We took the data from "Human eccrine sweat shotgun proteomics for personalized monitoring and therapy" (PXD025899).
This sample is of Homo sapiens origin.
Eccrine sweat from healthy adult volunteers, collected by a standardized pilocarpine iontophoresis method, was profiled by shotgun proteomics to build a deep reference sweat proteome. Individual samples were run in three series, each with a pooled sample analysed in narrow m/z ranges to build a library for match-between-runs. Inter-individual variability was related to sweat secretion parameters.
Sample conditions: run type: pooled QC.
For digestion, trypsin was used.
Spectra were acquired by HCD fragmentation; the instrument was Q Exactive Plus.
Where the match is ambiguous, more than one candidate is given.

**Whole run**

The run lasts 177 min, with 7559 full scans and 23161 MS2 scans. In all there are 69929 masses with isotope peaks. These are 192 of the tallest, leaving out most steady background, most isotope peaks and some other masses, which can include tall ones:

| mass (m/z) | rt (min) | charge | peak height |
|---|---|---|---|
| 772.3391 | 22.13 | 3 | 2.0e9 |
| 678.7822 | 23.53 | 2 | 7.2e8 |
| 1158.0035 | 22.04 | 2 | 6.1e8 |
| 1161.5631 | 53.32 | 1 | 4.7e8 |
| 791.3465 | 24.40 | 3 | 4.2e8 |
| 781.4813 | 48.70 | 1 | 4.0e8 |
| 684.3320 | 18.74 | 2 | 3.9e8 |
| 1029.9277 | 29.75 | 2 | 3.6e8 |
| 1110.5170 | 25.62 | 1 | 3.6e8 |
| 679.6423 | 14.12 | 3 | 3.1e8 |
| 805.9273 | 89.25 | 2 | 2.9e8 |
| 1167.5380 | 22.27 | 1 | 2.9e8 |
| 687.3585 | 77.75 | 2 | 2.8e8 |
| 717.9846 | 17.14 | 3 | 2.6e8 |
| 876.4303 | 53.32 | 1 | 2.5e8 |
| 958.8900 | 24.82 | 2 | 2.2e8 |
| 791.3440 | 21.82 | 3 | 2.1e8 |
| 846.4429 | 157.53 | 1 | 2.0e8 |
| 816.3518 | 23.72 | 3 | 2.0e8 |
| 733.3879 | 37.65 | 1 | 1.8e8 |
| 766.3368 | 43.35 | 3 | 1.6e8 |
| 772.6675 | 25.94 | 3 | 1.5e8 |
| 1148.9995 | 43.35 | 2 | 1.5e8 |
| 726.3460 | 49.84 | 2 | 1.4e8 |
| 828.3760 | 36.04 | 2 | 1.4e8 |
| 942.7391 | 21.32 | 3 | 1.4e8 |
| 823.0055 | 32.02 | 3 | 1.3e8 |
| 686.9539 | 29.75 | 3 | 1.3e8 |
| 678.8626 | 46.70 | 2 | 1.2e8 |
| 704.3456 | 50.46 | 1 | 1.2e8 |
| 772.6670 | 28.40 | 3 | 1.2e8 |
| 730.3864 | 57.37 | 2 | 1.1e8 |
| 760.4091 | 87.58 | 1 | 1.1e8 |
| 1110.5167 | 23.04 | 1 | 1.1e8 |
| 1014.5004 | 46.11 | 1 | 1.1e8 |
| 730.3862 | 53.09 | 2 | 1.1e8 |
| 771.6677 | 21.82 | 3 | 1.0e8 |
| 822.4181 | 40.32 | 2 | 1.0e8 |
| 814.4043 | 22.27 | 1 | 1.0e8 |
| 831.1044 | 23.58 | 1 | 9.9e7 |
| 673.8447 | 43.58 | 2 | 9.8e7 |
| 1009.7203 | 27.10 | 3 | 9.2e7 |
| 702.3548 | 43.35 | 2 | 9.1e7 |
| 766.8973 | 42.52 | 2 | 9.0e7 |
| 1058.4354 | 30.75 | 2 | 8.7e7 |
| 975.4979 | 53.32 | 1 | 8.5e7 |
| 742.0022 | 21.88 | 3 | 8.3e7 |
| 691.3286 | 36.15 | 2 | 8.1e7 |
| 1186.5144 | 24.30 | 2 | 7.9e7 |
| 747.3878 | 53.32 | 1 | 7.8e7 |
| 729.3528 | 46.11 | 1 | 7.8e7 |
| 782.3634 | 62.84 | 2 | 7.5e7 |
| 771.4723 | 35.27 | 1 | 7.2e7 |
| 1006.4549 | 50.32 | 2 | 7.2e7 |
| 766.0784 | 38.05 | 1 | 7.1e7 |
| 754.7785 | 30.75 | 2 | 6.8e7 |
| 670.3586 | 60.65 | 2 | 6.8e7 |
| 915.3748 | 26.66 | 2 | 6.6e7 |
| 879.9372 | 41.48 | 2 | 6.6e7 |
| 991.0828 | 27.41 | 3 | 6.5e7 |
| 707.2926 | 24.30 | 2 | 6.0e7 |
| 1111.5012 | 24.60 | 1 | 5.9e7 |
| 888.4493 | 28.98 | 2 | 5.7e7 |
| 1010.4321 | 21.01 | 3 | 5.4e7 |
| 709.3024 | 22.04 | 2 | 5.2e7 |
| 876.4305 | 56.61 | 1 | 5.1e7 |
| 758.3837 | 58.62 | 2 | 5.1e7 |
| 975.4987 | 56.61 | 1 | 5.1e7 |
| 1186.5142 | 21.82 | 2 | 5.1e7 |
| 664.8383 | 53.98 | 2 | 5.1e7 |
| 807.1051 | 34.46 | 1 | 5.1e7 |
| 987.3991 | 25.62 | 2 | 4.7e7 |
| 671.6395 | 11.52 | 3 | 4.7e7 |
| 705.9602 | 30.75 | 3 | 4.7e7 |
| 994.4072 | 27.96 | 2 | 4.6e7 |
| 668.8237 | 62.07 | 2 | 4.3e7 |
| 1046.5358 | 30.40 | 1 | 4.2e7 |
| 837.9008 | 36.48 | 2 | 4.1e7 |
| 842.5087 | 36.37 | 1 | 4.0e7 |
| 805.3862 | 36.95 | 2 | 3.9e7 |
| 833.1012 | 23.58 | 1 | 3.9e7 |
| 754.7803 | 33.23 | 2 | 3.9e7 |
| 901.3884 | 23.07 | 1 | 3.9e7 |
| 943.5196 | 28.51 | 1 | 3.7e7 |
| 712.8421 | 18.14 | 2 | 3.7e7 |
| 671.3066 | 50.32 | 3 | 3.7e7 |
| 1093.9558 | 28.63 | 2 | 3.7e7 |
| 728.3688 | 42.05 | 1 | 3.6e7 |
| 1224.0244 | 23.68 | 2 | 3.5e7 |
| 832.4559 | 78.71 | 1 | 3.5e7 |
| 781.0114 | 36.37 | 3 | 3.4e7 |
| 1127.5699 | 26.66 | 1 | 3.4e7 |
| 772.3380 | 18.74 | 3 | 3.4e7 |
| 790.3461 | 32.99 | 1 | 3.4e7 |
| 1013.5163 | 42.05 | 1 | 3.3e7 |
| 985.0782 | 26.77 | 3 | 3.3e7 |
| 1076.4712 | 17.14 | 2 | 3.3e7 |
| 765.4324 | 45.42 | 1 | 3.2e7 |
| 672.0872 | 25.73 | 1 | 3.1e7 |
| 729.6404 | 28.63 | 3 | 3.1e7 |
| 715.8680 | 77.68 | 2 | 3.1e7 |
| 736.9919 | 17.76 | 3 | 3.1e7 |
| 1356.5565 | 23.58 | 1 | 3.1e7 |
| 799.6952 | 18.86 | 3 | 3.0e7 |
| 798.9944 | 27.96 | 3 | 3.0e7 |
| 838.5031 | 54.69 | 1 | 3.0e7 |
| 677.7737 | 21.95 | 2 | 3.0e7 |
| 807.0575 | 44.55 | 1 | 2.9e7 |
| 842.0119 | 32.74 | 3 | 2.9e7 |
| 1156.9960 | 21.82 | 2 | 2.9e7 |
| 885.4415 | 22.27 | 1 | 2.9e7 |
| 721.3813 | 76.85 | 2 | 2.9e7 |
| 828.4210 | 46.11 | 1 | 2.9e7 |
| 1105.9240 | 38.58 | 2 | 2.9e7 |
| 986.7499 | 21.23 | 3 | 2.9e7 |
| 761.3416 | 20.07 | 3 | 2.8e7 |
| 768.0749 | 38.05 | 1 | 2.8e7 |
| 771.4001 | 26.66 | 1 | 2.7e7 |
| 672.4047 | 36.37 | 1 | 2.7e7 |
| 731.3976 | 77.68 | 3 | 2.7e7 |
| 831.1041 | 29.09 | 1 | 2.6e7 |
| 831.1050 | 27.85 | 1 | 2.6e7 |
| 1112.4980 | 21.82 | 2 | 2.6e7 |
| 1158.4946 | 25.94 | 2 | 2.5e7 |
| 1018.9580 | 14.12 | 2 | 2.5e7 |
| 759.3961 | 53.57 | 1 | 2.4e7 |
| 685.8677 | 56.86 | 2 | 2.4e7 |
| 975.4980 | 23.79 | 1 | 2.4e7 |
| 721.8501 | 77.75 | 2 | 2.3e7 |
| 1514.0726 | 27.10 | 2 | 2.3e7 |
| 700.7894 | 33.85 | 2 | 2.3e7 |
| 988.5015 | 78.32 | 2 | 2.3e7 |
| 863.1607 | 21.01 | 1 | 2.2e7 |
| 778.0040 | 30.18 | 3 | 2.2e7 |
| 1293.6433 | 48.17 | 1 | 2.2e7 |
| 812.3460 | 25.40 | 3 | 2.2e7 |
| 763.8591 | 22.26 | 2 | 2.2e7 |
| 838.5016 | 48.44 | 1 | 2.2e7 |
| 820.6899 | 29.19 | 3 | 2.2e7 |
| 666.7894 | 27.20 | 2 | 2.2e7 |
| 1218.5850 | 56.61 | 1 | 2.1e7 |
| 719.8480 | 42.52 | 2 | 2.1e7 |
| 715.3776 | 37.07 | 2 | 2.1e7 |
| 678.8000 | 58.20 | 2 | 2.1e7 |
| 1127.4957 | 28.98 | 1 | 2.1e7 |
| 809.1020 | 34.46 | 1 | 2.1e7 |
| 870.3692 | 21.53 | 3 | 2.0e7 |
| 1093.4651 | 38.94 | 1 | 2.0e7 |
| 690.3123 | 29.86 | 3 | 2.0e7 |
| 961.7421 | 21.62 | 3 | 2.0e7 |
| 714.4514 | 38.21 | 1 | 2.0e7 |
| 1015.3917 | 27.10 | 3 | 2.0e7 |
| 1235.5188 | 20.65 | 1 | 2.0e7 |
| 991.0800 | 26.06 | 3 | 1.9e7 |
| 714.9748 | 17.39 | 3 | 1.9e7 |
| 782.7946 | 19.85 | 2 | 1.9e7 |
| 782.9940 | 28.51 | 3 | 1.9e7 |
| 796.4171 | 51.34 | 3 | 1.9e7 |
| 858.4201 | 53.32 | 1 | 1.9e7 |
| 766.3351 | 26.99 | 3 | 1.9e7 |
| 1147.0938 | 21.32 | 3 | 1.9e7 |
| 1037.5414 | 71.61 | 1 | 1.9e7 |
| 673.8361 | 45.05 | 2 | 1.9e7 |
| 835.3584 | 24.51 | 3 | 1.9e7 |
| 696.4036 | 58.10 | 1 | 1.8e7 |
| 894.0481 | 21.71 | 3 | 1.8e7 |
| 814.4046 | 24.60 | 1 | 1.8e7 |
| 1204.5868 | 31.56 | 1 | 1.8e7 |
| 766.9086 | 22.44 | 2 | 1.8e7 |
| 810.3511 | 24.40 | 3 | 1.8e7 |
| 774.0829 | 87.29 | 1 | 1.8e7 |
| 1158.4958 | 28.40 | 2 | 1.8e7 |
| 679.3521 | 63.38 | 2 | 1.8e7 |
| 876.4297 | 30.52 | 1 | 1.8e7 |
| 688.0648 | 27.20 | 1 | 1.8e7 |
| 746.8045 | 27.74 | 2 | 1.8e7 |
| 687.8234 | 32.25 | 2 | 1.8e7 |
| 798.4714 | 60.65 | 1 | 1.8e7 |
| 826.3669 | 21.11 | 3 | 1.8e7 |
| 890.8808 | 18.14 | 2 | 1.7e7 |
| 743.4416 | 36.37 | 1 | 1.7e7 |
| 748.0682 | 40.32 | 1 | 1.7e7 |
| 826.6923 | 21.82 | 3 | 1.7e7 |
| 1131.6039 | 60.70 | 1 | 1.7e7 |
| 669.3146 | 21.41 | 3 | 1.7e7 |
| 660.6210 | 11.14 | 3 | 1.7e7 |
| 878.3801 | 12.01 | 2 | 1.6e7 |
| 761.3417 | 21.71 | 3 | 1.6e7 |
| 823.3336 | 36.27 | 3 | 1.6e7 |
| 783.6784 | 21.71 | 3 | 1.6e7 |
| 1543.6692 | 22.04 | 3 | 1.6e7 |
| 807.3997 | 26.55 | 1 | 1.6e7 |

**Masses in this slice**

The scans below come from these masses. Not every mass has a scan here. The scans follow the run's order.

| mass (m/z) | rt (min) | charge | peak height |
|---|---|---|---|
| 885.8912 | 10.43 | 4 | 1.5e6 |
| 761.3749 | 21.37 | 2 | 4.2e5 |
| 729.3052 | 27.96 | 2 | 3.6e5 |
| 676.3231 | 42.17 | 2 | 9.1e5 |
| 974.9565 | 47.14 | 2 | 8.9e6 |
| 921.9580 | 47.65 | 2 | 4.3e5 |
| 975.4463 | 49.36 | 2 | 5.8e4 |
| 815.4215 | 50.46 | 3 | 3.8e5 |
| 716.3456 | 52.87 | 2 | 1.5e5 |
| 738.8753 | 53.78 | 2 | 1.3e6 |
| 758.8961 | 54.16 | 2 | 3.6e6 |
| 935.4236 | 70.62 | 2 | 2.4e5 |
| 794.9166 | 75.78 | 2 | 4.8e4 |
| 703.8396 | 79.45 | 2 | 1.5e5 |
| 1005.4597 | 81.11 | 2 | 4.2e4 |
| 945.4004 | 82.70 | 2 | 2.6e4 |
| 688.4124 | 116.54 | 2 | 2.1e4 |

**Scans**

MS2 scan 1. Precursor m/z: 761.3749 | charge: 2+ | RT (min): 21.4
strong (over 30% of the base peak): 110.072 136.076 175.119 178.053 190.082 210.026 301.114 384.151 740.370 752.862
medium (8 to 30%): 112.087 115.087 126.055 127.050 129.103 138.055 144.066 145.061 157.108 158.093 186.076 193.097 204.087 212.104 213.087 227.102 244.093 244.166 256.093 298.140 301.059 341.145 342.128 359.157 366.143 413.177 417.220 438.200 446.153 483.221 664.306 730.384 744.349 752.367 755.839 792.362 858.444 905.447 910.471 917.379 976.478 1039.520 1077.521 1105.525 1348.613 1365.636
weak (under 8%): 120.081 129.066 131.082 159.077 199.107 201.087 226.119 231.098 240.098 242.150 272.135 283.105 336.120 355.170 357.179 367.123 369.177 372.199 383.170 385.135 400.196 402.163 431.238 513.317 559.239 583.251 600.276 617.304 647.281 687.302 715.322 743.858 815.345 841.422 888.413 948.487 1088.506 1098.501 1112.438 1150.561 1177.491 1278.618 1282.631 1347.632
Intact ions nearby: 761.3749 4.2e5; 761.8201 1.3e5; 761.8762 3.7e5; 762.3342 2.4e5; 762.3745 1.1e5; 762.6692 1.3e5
Candidate: RSQYEQLAEQNR (0.99)
What each peak is: Imm-R-NH3 at 112.087, Imm-Y at 136.076, y(1)-H2O at 157.108, y(1)-NH3 at 158.093, y(1) at 175.119, y(2)-NH3 at 272.135, b(3)-NH3 at 355.170, y(6)-NH3^2 at 357.179, b(3) at 372.199, y(3)-NH3 at 400.196, y(3) at 417.220, y(5)-NH3 at 600.276, y(5) at 617.304, b(5)-NH3 at 647.281, b(5) at 664.306, y(6) at 730.384, parent-H2O^2 at 752.367, parent-NH3^2 at 752.862, b(6) at 792.362, y(7)-NH3 at 841.422, y(7) at 858.444, b(7)-NH3 at 888.413, b(7) at 905.447, a(8) at 948.487, b(8) at 976.478, b(9)-NH3 at 1088.506, b(9) at 1105.525, y(9) at 1150.561, y(10) at 1278.618, b(11) at 1347.632, y(11)-NH3 at 1348.613, y(11) at 1365.636

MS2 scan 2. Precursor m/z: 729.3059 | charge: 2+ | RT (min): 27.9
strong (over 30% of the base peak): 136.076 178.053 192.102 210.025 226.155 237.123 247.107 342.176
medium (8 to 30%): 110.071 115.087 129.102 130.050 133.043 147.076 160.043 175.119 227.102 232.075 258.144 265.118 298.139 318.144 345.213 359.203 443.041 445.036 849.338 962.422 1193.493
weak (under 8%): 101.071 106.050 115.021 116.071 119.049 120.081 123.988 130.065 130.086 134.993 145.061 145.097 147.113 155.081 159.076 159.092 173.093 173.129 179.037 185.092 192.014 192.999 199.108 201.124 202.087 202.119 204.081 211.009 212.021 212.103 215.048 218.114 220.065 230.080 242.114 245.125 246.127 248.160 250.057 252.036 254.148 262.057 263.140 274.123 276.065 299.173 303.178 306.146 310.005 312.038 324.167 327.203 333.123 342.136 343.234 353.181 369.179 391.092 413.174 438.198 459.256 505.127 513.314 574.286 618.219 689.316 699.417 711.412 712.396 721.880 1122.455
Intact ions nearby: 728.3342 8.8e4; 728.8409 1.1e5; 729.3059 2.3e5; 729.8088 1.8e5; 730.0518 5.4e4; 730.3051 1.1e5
Candidate: YTAC(cam)LC(cam)DDNPKT (0.99)
What each peak is: Imm-C(cam) at 133.043, Imm-Y at 136.076, a(2) at 237.123, b(2)-H2O at 247.107, y(2) at 248.160, b(2) at 265.118, b(3)-H2O at 318.144, y(3)-H2O at 327.203, int. TAC(cam) at 333.123, y(3) at 345.213, int. C(cam)DD at 391.092, y(4) at 459.256, y(5) at 574.286, y(6) at 689.316, y(7) at 849.338, y(8) at 962.422, y(9) at 1122.455, y(10) at 1193.493

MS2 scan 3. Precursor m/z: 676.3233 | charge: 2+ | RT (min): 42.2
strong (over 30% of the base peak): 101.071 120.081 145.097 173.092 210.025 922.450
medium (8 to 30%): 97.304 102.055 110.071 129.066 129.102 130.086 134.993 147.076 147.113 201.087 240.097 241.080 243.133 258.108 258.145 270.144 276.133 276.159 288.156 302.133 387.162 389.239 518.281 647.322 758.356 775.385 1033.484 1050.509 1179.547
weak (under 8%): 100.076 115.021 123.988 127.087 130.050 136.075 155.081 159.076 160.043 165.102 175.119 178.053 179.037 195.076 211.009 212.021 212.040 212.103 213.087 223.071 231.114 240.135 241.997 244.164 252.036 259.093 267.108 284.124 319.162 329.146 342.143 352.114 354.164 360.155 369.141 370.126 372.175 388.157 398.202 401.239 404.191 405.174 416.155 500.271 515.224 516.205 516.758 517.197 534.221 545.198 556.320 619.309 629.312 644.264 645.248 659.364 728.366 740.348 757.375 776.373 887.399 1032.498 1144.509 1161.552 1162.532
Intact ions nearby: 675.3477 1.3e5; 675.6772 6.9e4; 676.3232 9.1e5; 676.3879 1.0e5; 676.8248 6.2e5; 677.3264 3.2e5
Candidate: TAEQFQEELEK (0.99)
What each peak is: Imm-Q at 101.071, Imm-E at 102.055, Imm-F at 120.081, y(1)-H2O at 129.102, y(1)-NH3 at 130.086, a(2) at 145.097, y(1) at 147.113, b(2)-H2O at 155.081, b(2) at 173.092, int. AE at 201.087, int. EQ-H2O at 240.097, int. EE-H2O at 241.080, int. EL at 243.133, int. EQ at 258.108, y(2)-H2O at 258.145, int. EE at 259.093, int. QF at 276.133, b(3)-H2O at 284.124, b(3) at 302.133, int. AEQ at 329.146, int. EEL-H2O at 354.164, int. EEL at 372.175, y(3) at 389.239, int. QFQ at 404.191, int. EQF at 405.174, y(4)-H2O at 500.271, y(8)-H2O^2 at 516.758, y(4) at 518.281, int. FQEE at 534.221, y(5)-H2O at 629.312, y(5) at 647.322, y(6)-H2O at 757.375, y(6)-NH3 at 758.356, y(6) at 775.385, y(7) at 922.450, y(8)-H2O at 1032.498, y(8)-NH3 at 1033.484, y(8) at 1050.509, y(9)-NH3 at 1162.532, y(9) at 1179.547

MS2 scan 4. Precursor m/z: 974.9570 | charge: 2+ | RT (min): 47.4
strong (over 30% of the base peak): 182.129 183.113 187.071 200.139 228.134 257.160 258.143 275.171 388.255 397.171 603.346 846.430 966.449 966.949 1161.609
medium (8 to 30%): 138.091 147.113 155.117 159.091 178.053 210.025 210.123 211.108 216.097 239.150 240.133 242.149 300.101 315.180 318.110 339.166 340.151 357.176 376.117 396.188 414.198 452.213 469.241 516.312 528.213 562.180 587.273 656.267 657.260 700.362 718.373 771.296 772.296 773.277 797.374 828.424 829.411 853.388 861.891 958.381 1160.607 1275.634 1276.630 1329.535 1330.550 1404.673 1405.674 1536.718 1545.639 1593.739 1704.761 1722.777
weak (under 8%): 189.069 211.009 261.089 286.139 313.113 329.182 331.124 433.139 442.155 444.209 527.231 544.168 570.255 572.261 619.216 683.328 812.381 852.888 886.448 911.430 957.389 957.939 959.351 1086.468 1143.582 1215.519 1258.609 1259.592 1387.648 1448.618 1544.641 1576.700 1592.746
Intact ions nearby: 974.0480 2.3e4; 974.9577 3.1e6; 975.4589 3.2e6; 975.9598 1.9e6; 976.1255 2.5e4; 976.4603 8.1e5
Candidate: QVEGMEDWKQDSQLQK (0.99)
What each peak is: y(1) at 147.113, Imm-W at 159.091, int. EG at 187.071, int. GM at 189.069, a(2) at 200.139, b(2)-H2O at 210.123, b(2)-NH3 at 211.108, int. SQ at 216.097, b(2) at 228.134, int. QL at 242.149, y(2)-H2O at 257.160, y(2)-NH3 at 258.143, int. ME at 261.089, y(2) at 275.171, int. VEG at 286.139, int. EGM-H2O at 300.101, int. QDS-H2O at 313.113, int. WK at 315.180, int. EGM at 318.110, a(3) at 329.182, int. QDS at 331.124, b(3)-H2O at 339.166, b(3)-NH3 at 340.151, b(3) at 357.176, int. MED at 376.117, y(3) at 388.255, b(4)-H2O at 396.188, b(4)-NH3 at 397.171, b(4) at 414.198, int. GMED at 433.139, int. DSQL at 444.209, y(4) at 516.312, b(5)-H2O at 527.231, b(5)-NH3 at 528.213, y(5) at 603.346, b(6)-H2O at 656.267, b(6)-NH3 at 657.260, y(6)-H2O at 700.362, y(6) at 718.373, b(7)-H2O at 771.296, y(7)-H2O at 828.424, y(7)-NH3 at 829.411, y(7) at 846.430, parent-NH3^2 at 966.449, parent-NH3^2 M+1 at 966.949, y(9)-NH3 at 1143.582, y(9) at 1160.607, y(10)-NH3 at 1258.609, y(10) at 1275.634, y(10) M+1 at 1276.630, b(11)-NH3 at 1329.535, y(11)-NH3 at 1387.648, y(11) at 1404.673, b(13)-NH3 at 1544.641, b(13)-NH3 M+1 at 1545.639, y(13) at 1592.746, y(14)-NH3 at 1704.761

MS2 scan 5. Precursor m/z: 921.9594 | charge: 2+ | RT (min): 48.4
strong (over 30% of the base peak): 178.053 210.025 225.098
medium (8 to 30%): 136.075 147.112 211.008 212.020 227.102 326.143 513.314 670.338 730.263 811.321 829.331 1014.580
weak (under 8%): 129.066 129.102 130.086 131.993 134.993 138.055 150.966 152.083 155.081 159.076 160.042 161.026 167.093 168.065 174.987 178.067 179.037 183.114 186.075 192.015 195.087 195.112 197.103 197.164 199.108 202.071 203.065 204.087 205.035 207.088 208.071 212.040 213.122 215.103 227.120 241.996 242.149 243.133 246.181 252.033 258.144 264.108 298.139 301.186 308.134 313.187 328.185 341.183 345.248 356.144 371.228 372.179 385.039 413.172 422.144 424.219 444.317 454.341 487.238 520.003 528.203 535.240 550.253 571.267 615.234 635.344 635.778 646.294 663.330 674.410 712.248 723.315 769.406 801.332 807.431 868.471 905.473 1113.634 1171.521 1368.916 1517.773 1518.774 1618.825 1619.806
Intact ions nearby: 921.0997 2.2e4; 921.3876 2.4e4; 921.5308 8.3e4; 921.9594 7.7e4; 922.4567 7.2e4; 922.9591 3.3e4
Candidate: SHTSDSDVPSGVTEVVVK (0.99)
What each peak is: y(1)-H2O at 129.102, y(1)-NH3 at 130.086, y(1) at 147.112, a(2) at 197.103, b(2)-H2O at 207.088, b(2) at 225.098, y(2) at 246.181, int. GVT at 258.144, b(3)-H2O at 308.134, b(3) at 326.143, int. EVV at 328.185, int. VPSG at 341.183, y(3) at 345.248, y(4) at 444.317, b(5) at 528.203, int. PSGVTE at 571.267, b(6) at 615.234, b(13)^2 at 635.778, y(6) at 674.410, b(7)-H2O at 712.248, b(7) at 730.263, a(8) at 801.332, b(8)-H2O at 811.321, b(8) at 829.331, y(10) at 1014.580, y(15) at 1517.773, y(15) M+1 at 1518.774, y(16) at 1618.825

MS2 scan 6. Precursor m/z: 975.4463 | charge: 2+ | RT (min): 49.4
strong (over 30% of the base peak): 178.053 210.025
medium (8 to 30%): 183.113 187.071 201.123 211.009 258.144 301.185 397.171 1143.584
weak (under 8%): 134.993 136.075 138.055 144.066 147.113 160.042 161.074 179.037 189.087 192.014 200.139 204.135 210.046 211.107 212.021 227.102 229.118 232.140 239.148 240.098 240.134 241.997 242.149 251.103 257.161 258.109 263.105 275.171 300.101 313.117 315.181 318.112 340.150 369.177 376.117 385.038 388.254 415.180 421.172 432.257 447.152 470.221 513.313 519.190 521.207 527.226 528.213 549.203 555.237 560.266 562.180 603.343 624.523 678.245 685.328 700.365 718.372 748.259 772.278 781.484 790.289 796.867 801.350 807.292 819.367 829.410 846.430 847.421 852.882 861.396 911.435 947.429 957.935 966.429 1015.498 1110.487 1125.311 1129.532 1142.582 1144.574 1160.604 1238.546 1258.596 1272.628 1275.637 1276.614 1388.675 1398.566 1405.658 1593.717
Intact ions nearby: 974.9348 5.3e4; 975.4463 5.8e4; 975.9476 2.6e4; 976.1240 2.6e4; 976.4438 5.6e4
Compared with scan 4, the neutral mass is about 0.98 Da heavier. Recurring here: scan 4's y(1), y(2), y(3), y(5), y(6), y(7), y(9) and y(10). Shifted by that mass: that scan's b(2) to 229.118, b(4) to 415.180.
Candidate: Q(deam)VEGMEDWKQDSQLQK (0.99)
What each peak is: y(1) at 147.113, a(2) at 201.123, b(2)-H2O at 211.107, b(2) at 229.118, y(2)-H2O at 257.161, y(2)-NH3 at 258.144, y(2) at 275.171, int. EGM-H2O at 300.101, int. EGM at 318.112, b(3)-H2O at 340.150, int. MED at 376.117, y(3) at 388.254, b(4)-H2O at 397.171, b(4) at 415.180, int. EGME at 447.152, b(5)-H2O at 528.213, y(5) at 603.343, y(6)-H2O at 700.365, y(6) at 718.372, b(7)-H2O at 772.278, b(7) at 790.289, y(13)^2 at 796.867, y(7)-NH3 at 829.410, y(7) at 846.430, y(14)-NH3^2 at 852.882, y(14)^2 at 861.396, y(9)-H2O at 1142.582, y(9)-NH3 at 1143.584, y(9) at 1160.604, y(10)-NH3 at 1258.596, y(10) at 1275.637

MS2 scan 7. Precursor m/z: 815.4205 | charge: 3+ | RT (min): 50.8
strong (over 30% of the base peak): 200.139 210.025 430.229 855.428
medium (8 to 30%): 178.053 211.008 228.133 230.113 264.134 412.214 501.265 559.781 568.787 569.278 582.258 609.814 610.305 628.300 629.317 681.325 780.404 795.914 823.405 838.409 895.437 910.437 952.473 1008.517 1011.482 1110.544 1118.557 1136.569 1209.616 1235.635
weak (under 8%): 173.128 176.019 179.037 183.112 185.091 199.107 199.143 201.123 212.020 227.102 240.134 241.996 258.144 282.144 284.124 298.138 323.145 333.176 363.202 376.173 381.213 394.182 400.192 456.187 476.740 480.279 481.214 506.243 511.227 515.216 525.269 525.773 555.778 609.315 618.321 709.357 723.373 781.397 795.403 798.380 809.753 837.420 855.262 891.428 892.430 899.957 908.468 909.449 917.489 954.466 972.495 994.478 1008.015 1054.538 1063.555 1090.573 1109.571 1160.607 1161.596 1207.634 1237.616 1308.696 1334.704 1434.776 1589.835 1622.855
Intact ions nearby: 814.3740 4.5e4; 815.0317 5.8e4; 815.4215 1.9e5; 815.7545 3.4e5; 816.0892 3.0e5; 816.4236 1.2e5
Candidate: NILDRQDPPSVVVTSH(cam)QAPGEK (0.90)
What each peak is: int. VT-CO at 173.128, int. VT-H2O at 183.112, int. PS at 185.091, int. VV at 199.143, a(2) at 200.139, int. VT at 201.123, b(2) at 228.133, y(2)-H2O at 258.144, int. PPS-H2O at 264.134, int. PPS at 282.144, int. PGE at 284.124, int. H(cam)Q at 323.145, y(3) at 333.176, int. PPSV at 381.213, int. H(cam)QA at 394.182, int. DRQ at 400.192, y(4)-H2O at 412.214, y(4) at 430.229, b(8)^2 at 476.740, int. PPSVV at 480.279, int. SH(cam)QA at 481.214, y(5) at 501.265, y(9)^2 at 506.243, int. TSH(cam)Q at 511.227, int. DRQD at 515.216, b(9)^2 at 525.269, b(9)^2 M+1 at 525.773, y(10)^2 at 555.778, b(10)-H2O^2 at 559.781, b(10)^2 at 568.787, b(11)-H2O^2 at 609.315, b(11)-NH3^2 at 609.814, b(11)^2 at 618.321, y(6) at 629.317, b(6)-NH3 at 723.373, parent-NH3^3 at 809.753, y(7) at 823.405, b(7)-H2O at 837.420, b(7)-NH3 at 838.409, b(7) at 855.428, y(8)-H2O at 892.430, b(16)-NH3^2 at 899.957, b(16)^2 at 908.468, y(8) at 910.437, b(8) at 952.473, b(17)^2 at 972.495, b(18)^2 at 1008.015, b(18)^2 M+1 at 1008.517, y(9) at 1011.482, y(10) at 1110.544, b(10)-H2O at 1118.557, b(10) at 1136.569, a(11) at 1207.634, y(11) at 1209.616, b(11) at 1235.635, y(12) at 1308.696, b(12) at 1334.704, y(15) at 1589.835

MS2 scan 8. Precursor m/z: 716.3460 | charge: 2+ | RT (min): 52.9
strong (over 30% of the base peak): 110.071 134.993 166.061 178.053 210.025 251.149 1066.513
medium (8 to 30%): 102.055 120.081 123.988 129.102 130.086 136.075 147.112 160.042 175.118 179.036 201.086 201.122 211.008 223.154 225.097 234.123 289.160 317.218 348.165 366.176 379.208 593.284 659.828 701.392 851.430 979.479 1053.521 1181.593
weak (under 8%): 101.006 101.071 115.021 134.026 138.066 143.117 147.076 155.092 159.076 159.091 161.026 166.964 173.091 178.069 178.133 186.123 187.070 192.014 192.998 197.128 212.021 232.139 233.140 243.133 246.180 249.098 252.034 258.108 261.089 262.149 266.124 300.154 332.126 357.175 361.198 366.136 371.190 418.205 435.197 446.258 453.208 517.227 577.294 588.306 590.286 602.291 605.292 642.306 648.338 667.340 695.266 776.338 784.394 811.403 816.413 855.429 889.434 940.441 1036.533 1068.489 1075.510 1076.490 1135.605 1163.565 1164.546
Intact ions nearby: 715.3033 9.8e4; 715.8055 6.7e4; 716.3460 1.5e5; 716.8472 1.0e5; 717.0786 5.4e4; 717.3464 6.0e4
Candidate: DLHSYDLGIENR (0.99)
What each peak is: Imm-E at 102.055, Imm-H at 110.071, Imm-Y at 136.075, y(1) at 175.118, a(2) at 201.122, y(2) at 289.160, int. GIE at 300.154, b(3)-H2O at 348.165, int. IEN at 357.175, b(3) at 366.176, y(3) at 418.205, b(4)-H2O at 435.197, b(4) at 453.208, y(5) at 588.306, y(10)-H2O^2 at 593.284, y(10)^2 at 602.291, y(6) at 701.392, y(7) at 816.413, y(8) at 979.479, y(9) at 1066.513

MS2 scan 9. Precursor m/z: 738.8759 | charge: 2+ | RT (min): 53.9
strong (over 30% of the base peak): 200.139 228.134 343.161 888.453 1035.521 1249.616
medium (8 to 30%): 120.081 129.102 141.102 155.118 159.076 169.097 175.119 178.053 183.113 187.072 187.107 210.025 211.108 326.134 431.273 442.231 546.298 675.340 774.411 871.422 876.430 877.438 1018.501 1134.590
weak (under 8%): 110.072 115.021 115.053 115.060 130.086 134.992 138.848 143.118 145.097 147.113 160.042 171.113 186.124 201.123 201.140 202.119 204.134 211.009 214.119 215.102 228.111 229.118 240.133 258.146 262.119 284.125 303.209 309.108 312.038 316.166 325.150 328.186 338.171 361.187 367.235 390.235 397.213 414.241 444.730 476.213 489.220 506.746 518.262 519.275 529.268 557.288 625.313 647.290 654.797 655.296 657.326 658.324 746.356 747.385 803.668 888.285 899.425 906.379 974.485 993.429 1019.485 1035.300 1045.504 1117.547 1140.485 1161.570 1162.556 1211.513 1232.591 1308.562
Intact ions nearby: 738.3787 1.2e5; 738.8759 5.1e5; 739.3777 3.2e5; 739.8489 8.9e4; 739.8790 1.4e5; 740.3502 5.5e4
Candidate: NIDVFNVEDQKR (0.99)
What each peak is: Imm-F at 120.081, y(1) at 175.119, int. NV-CO at 186.124, int. DV-CO at 187.107, a(2) at 200.139, int. ID-CO at 201.123, b(2)-NH3 at 211.108, int. NV at 214.119, int. DV at 215.102, b(2) at 228.134, int. ID at 229.118, int. FN at 262.119, b(3)-H2O at 325.150, b(3)-NH3 at 326.134, int. IDV at 328.186, b(3) at 343.161, int. VFN at 361.187, y(3)-NH3 at 414.241, y(3) at 431.273, b(4) at 442.231, y(7)^2 at 444.730, int. DVFN at 476.213, y(8)^2 at 518.262, y(4)-NH3 at 529.268, y(4) at 546.298, y(10)^2 at 625.313, y(5)-H2O at 657.326, y(5) at 675.340, y(6) at 774.411, y(7)-NH3 at 871.422, y(7) at 888.453, y(8)-NH3 at 1018.501, y(8) at 1035.521, y(9) at 1134.590, y(10)-NH3 at 1232.591, y(10) at 1249.616

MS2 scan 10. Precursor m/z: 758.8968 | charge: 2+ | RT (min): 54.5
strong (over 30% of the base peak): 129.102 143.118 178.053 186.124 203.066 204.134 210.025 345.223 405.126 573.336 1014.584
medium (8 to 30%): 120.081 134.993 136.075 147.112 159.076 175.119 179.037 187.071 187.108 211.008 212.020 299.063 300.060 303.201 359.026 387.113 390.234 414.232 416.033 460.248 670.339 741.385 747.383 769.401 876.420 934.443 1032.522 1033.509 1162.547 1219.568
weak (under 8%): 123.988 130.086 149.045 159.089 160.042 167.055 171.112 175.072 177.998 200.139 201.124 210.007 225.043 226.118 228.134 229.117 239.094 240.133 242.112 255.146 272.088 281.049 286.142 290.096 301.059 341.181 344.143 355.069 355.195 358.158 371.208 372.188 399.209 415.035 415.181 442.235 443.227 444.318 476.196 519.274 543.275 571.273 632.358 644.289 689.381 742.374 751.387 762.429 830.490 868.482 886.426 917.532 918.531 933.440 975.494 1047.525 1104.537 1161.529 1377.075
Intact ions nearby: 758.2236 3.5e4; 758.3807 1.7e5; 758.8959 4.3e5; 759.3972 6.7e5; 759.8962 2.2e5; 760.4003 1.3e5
Candidate: (cam)-LGKDAVEDLESVGK (0.70)
What each peak is: y(1)-H2O at 129.102, y(1)-NH3 at 130.086, a(1) at 143.118, y(1) at 147.112, b(1) at 171.112, y(2)-H2O at 186.124, y(2)-NH3 at 187.108, a(2) at 200.139, y(2) at 204.134, b(2) at 228.134, y(3) at 303.201, y(4) at 390.234, y(5) at 519.274, y(6) at 632.358, y(7) at 747.383, y(8) at 876.420, y(9) at 975.494

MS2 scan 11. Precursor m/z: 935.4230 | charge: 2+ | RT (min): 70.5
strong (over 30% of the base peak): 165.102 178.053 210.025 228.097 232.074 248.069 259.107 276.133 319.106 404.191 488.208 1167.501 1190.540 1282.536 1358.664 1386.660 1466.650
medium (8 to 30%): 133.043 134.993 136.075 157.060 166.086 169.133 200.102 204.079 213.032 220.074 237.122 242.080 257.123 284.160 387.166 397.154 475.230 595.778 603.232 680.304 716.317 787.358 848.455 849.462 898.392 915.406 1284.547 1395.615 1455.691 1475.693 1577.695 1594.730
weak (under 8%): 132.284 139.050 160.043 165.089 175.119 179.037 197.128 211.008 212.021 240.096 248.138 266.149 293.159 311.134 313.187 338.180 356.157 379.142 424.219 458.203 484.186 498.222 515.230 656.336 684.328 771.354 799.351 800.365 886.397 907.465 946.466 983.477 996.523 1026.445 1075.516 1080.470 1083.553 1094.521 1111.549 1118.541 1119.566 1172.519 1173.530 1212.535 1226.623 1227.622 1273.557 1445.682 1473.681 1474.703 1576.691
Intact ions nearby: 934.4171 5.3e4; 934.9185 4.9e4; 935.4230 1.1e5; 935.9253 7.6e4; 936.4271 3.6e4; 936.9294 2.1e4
Candidate: FQQAIDSREDPVSC(cam)AF (0.99)
What each peak is: Imm-C(cam) at 133.043, y(1) at 166.086, int. PV-CO at 169.133, int. PV at 197.128, int. QA at 200.102, int. C(cam)A-CO at 204.079, int. SC(cam)-CO at 220.074, int. C(cam)A at 232.074, y(2) at 237.122, int. SC(cam) at 248.069, a(2) at 248.138, int. QQ at 257.123, b(2)-NH3 at 259.107, int. PVS-H2O at 266.149, b(2) at 276.133, int. PVS at 284.160, int. QAI at 313.187, int. SC(cam)A at 319.106, y(3)-H2O at 379.142, b(3)-NH3 at 387.166, y(3) at 397.154, b(3) at 404.191, b(4)-NH3 at 458.203, b(4) at 475.230, y(4) at 484.186, int. DSRE at 488.208, int. PVSC(cam)A at 515.230, b(10)^2 at 595.778, y(6) at 680.304, b(8) at 946.466, b(9) at 1075.516, y(9) at 1080.470, y(10) at 1167.501, b(10)-H2O at 1172.519, b(10)-NH3 at 1173.530, b(10) at 1190.540, y(11) at 1282.536, a(12) at 1358.664, b(12) at 1386.660, y(12) at 1395.615, b(13)-H2O at 1455.691, y(13) at 1466.650, b(13) at 1473.681, y(14)-H2O at 1576.691, y(14)-NH3 at 1577.695, y(14) at 1594.730

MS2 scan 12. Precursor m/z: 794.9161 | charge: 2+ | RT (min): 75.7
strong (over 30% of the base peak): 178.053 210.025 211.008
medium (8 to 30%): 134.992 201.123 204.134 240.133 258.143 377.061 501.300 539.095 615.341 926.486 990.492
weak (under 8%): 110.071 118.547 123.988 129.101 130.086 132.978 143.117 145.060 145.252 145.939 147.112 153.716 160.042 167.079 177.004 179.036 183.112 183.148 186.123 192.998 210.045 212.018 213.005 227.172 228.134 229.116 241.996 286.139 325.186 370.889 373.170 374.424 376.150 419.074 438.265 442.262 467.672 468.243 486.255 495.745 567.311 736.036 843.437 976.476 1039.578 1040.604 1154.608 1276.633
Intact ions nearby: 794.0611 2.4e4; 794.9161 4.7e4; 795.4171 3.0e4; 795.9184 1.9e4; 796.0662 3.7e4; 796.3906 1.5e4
Candidate: LSGLDIM(ox)EVNPSLGK (0.99)
What each peak is: y(1)-H2O at 129.101, y(1)-NH3 at 130.086, y(1) at 147.112, b(2)-H2O at 183.112, y(2)-H2O at 186.123, b(2) at 201.123, y(2) at 204.134, b(3)-H2O at 240.133, b(3) at 258.143, int. GLD at 286.139, int. SGLD at 373.170, int. DIM(ox) at 376.150, b(5)-H2O at 468.243, b(5) at 486.255, y(9)^2 at 495.745, y(5) at 501.300, y(6) at 615.341, y(9)-CH4SO at 926.486, y(9) at 990.492, y(10)-CH4SO at 1039.578

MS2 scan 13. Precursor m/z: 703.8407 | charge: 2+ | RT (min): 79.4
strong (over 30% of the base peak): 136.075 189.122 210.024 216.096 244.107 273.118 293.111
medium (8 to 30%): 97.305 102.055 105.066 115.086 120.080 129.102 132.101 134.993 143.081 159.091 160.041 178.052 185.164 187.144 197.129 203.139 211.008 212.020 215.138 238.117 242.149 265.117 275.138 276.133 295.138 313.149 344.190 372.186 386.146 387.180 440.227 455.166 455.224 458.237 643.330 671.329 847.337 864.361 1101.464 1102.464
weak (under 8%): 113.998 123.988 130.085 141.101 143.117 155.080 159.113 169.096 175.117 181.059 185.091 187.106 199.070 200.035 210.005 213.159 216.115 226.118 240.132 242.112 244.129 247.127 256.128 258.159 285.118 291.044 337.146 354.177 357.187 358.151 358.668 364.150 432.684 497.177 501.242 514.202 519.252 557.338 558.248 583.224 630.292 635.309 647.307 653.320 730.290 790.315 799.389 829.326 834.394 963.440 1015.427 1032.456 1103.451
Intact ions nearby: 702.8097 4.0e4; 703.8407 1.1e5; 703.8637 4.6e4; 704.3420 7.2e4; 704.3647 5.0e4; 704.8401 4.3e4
Candidate: SQGVFQC(cam)GPASVIG (0.99)
What each peak is: Imm-F at 120.080, y(2) at 189.122, b(2)-NH3 at 199.070, b(2) at 216.096, int. GPA at 226.118, int. PAS-H2O at 238.117, int. PAS at 256.128, b(3) at 273.118, int. GPAS at 313.149, a(4) at 344.190, b(4)-H2O at 354.177, b(4) at 372.186, int. C(cam)GPA at 386.146, b(5)-H2O at 501.242, b(5) at 519.252, b(6) at 647.307, b(7)-NH3 at 790.315, b(8)-NH3 at 847.337, b(8) at 864.361, b(10)-NH3 at 1015.427, b(10) at 1032.456, b(11)-H2O at 1101.464, b(11)-NH3 at 1102.464

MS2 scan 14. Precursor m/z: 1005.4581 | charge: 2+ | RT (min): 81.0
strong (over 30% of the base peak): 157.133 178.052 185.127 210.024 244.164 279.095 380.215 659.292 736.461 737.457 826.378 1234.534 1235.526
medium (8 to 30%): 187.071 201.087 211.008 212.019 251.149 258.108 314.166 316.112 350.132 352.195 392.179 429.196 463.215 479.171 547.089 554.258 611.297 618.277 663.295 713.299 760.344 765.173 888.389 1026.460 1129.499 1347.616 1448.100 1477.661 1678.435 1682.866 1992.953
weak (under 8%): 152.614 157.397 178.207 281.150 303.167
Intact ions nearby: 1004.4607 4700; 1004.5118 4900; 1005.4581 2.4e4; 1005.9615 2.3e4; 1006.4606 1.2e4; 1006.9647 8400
Candidate: ALYDAELSQMQTHISDTS (0.90)
What each peak is: a(2) at 157.133, b(2) at 185.127, int. AEL at 314.166, int. DAE at 316.112, int. YDA at 350.132, int. THI at 352.195, int. LYD at 392.179, int. DAEL at 429.196, b(4) at 463.215, int. YDAE at 479.171, y(6) at 659.292, b(6) at 663.295, y(7) at 760.344, y(8) at 888.389, y(10)-H2O at 1129.499, y(11) at 1234.534, y(12) at 1347.616

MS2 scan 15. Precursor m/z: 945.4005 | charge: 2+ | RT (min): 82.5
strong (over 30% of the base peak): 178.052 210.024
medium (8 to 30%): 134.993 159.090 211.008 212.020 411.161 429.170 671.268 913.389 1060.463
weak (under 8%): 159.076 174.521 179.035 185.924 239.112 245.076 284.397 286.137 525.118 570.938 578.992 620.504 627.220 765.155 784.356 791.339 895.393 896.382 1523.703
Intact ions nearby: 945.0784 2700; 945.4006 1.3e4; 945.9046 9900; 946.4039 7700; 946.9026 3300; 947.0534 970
Candidate: LGDEDNWFEINQHTGD (0.90)
What each peak is: Imm-W at 159.090, b(3) at 286.137, y(4)-H2O at 411.161, y(4) at 429.170, b(6)-NH3 at 627.220, y(6) at 671.268, y(7) at 784.356, b(13)-NH3^2 at 791.339, y(8)-H2O at 895.393, y(8) at 913.389, y(9) at 1060.463

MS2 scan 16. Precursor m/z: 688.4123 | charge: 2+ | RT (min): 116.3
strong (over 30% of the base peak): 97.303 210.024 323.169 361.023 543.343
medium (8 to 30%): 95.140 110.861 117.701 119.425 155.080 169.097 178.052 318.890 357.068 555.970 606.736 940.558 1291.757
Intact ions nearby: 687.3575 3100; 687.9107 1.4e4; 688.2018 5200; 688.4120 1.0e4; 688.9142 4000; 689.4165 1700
Candidate: PAPGPGQLTLRLR (0.60)
What each peak is: b(2) at 169.097, b(4) at 323.169

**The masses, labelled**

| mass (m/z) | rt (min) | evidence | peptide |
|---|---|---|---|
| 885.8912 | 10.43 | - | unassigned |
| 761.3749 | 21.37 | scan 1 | RSQYEQLAEQNR |
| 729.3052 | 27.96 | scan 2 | YTAC(cam)LC(cam)DDNPKT |
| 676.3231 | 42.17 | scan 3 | TAEQFQEELEK |
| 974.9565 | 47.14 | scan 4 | QVEGMEDWKQDSQLQK |
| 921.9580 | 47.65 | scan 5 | SHTSDSDVPSGVTEVVVK |
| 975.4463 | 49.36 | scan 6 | Q(deam)VEGMEDWKQDSQLQK |
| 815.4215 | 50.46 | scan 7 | NILDRQDPPSVVVTSH(cam)QAPGEK |
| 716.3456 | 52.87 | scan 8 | DLHSYDLGIENR |
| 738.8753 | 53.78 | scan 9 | NIDVFNVEDQKR |
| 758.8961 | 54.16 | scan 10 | (cam)-LGKDAVEDLESVGK (uncertain) |
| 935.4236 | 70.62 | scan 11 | FQQAIDSREDPVSC(cam)AF |
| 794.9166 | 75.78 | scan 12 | LSGLDIM(ox)EVNPSLGK |
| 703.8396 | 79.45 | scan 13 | SQGVFQC(cam)GPASVIG |
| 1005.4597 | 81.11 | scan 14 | ALYDAELSQMQTHISDTS |
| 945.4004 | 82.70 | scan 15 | LGDEDNWFEINQHTGD |
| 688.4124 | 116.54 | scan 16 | PAPGPGQLTLRLR (uncertain) |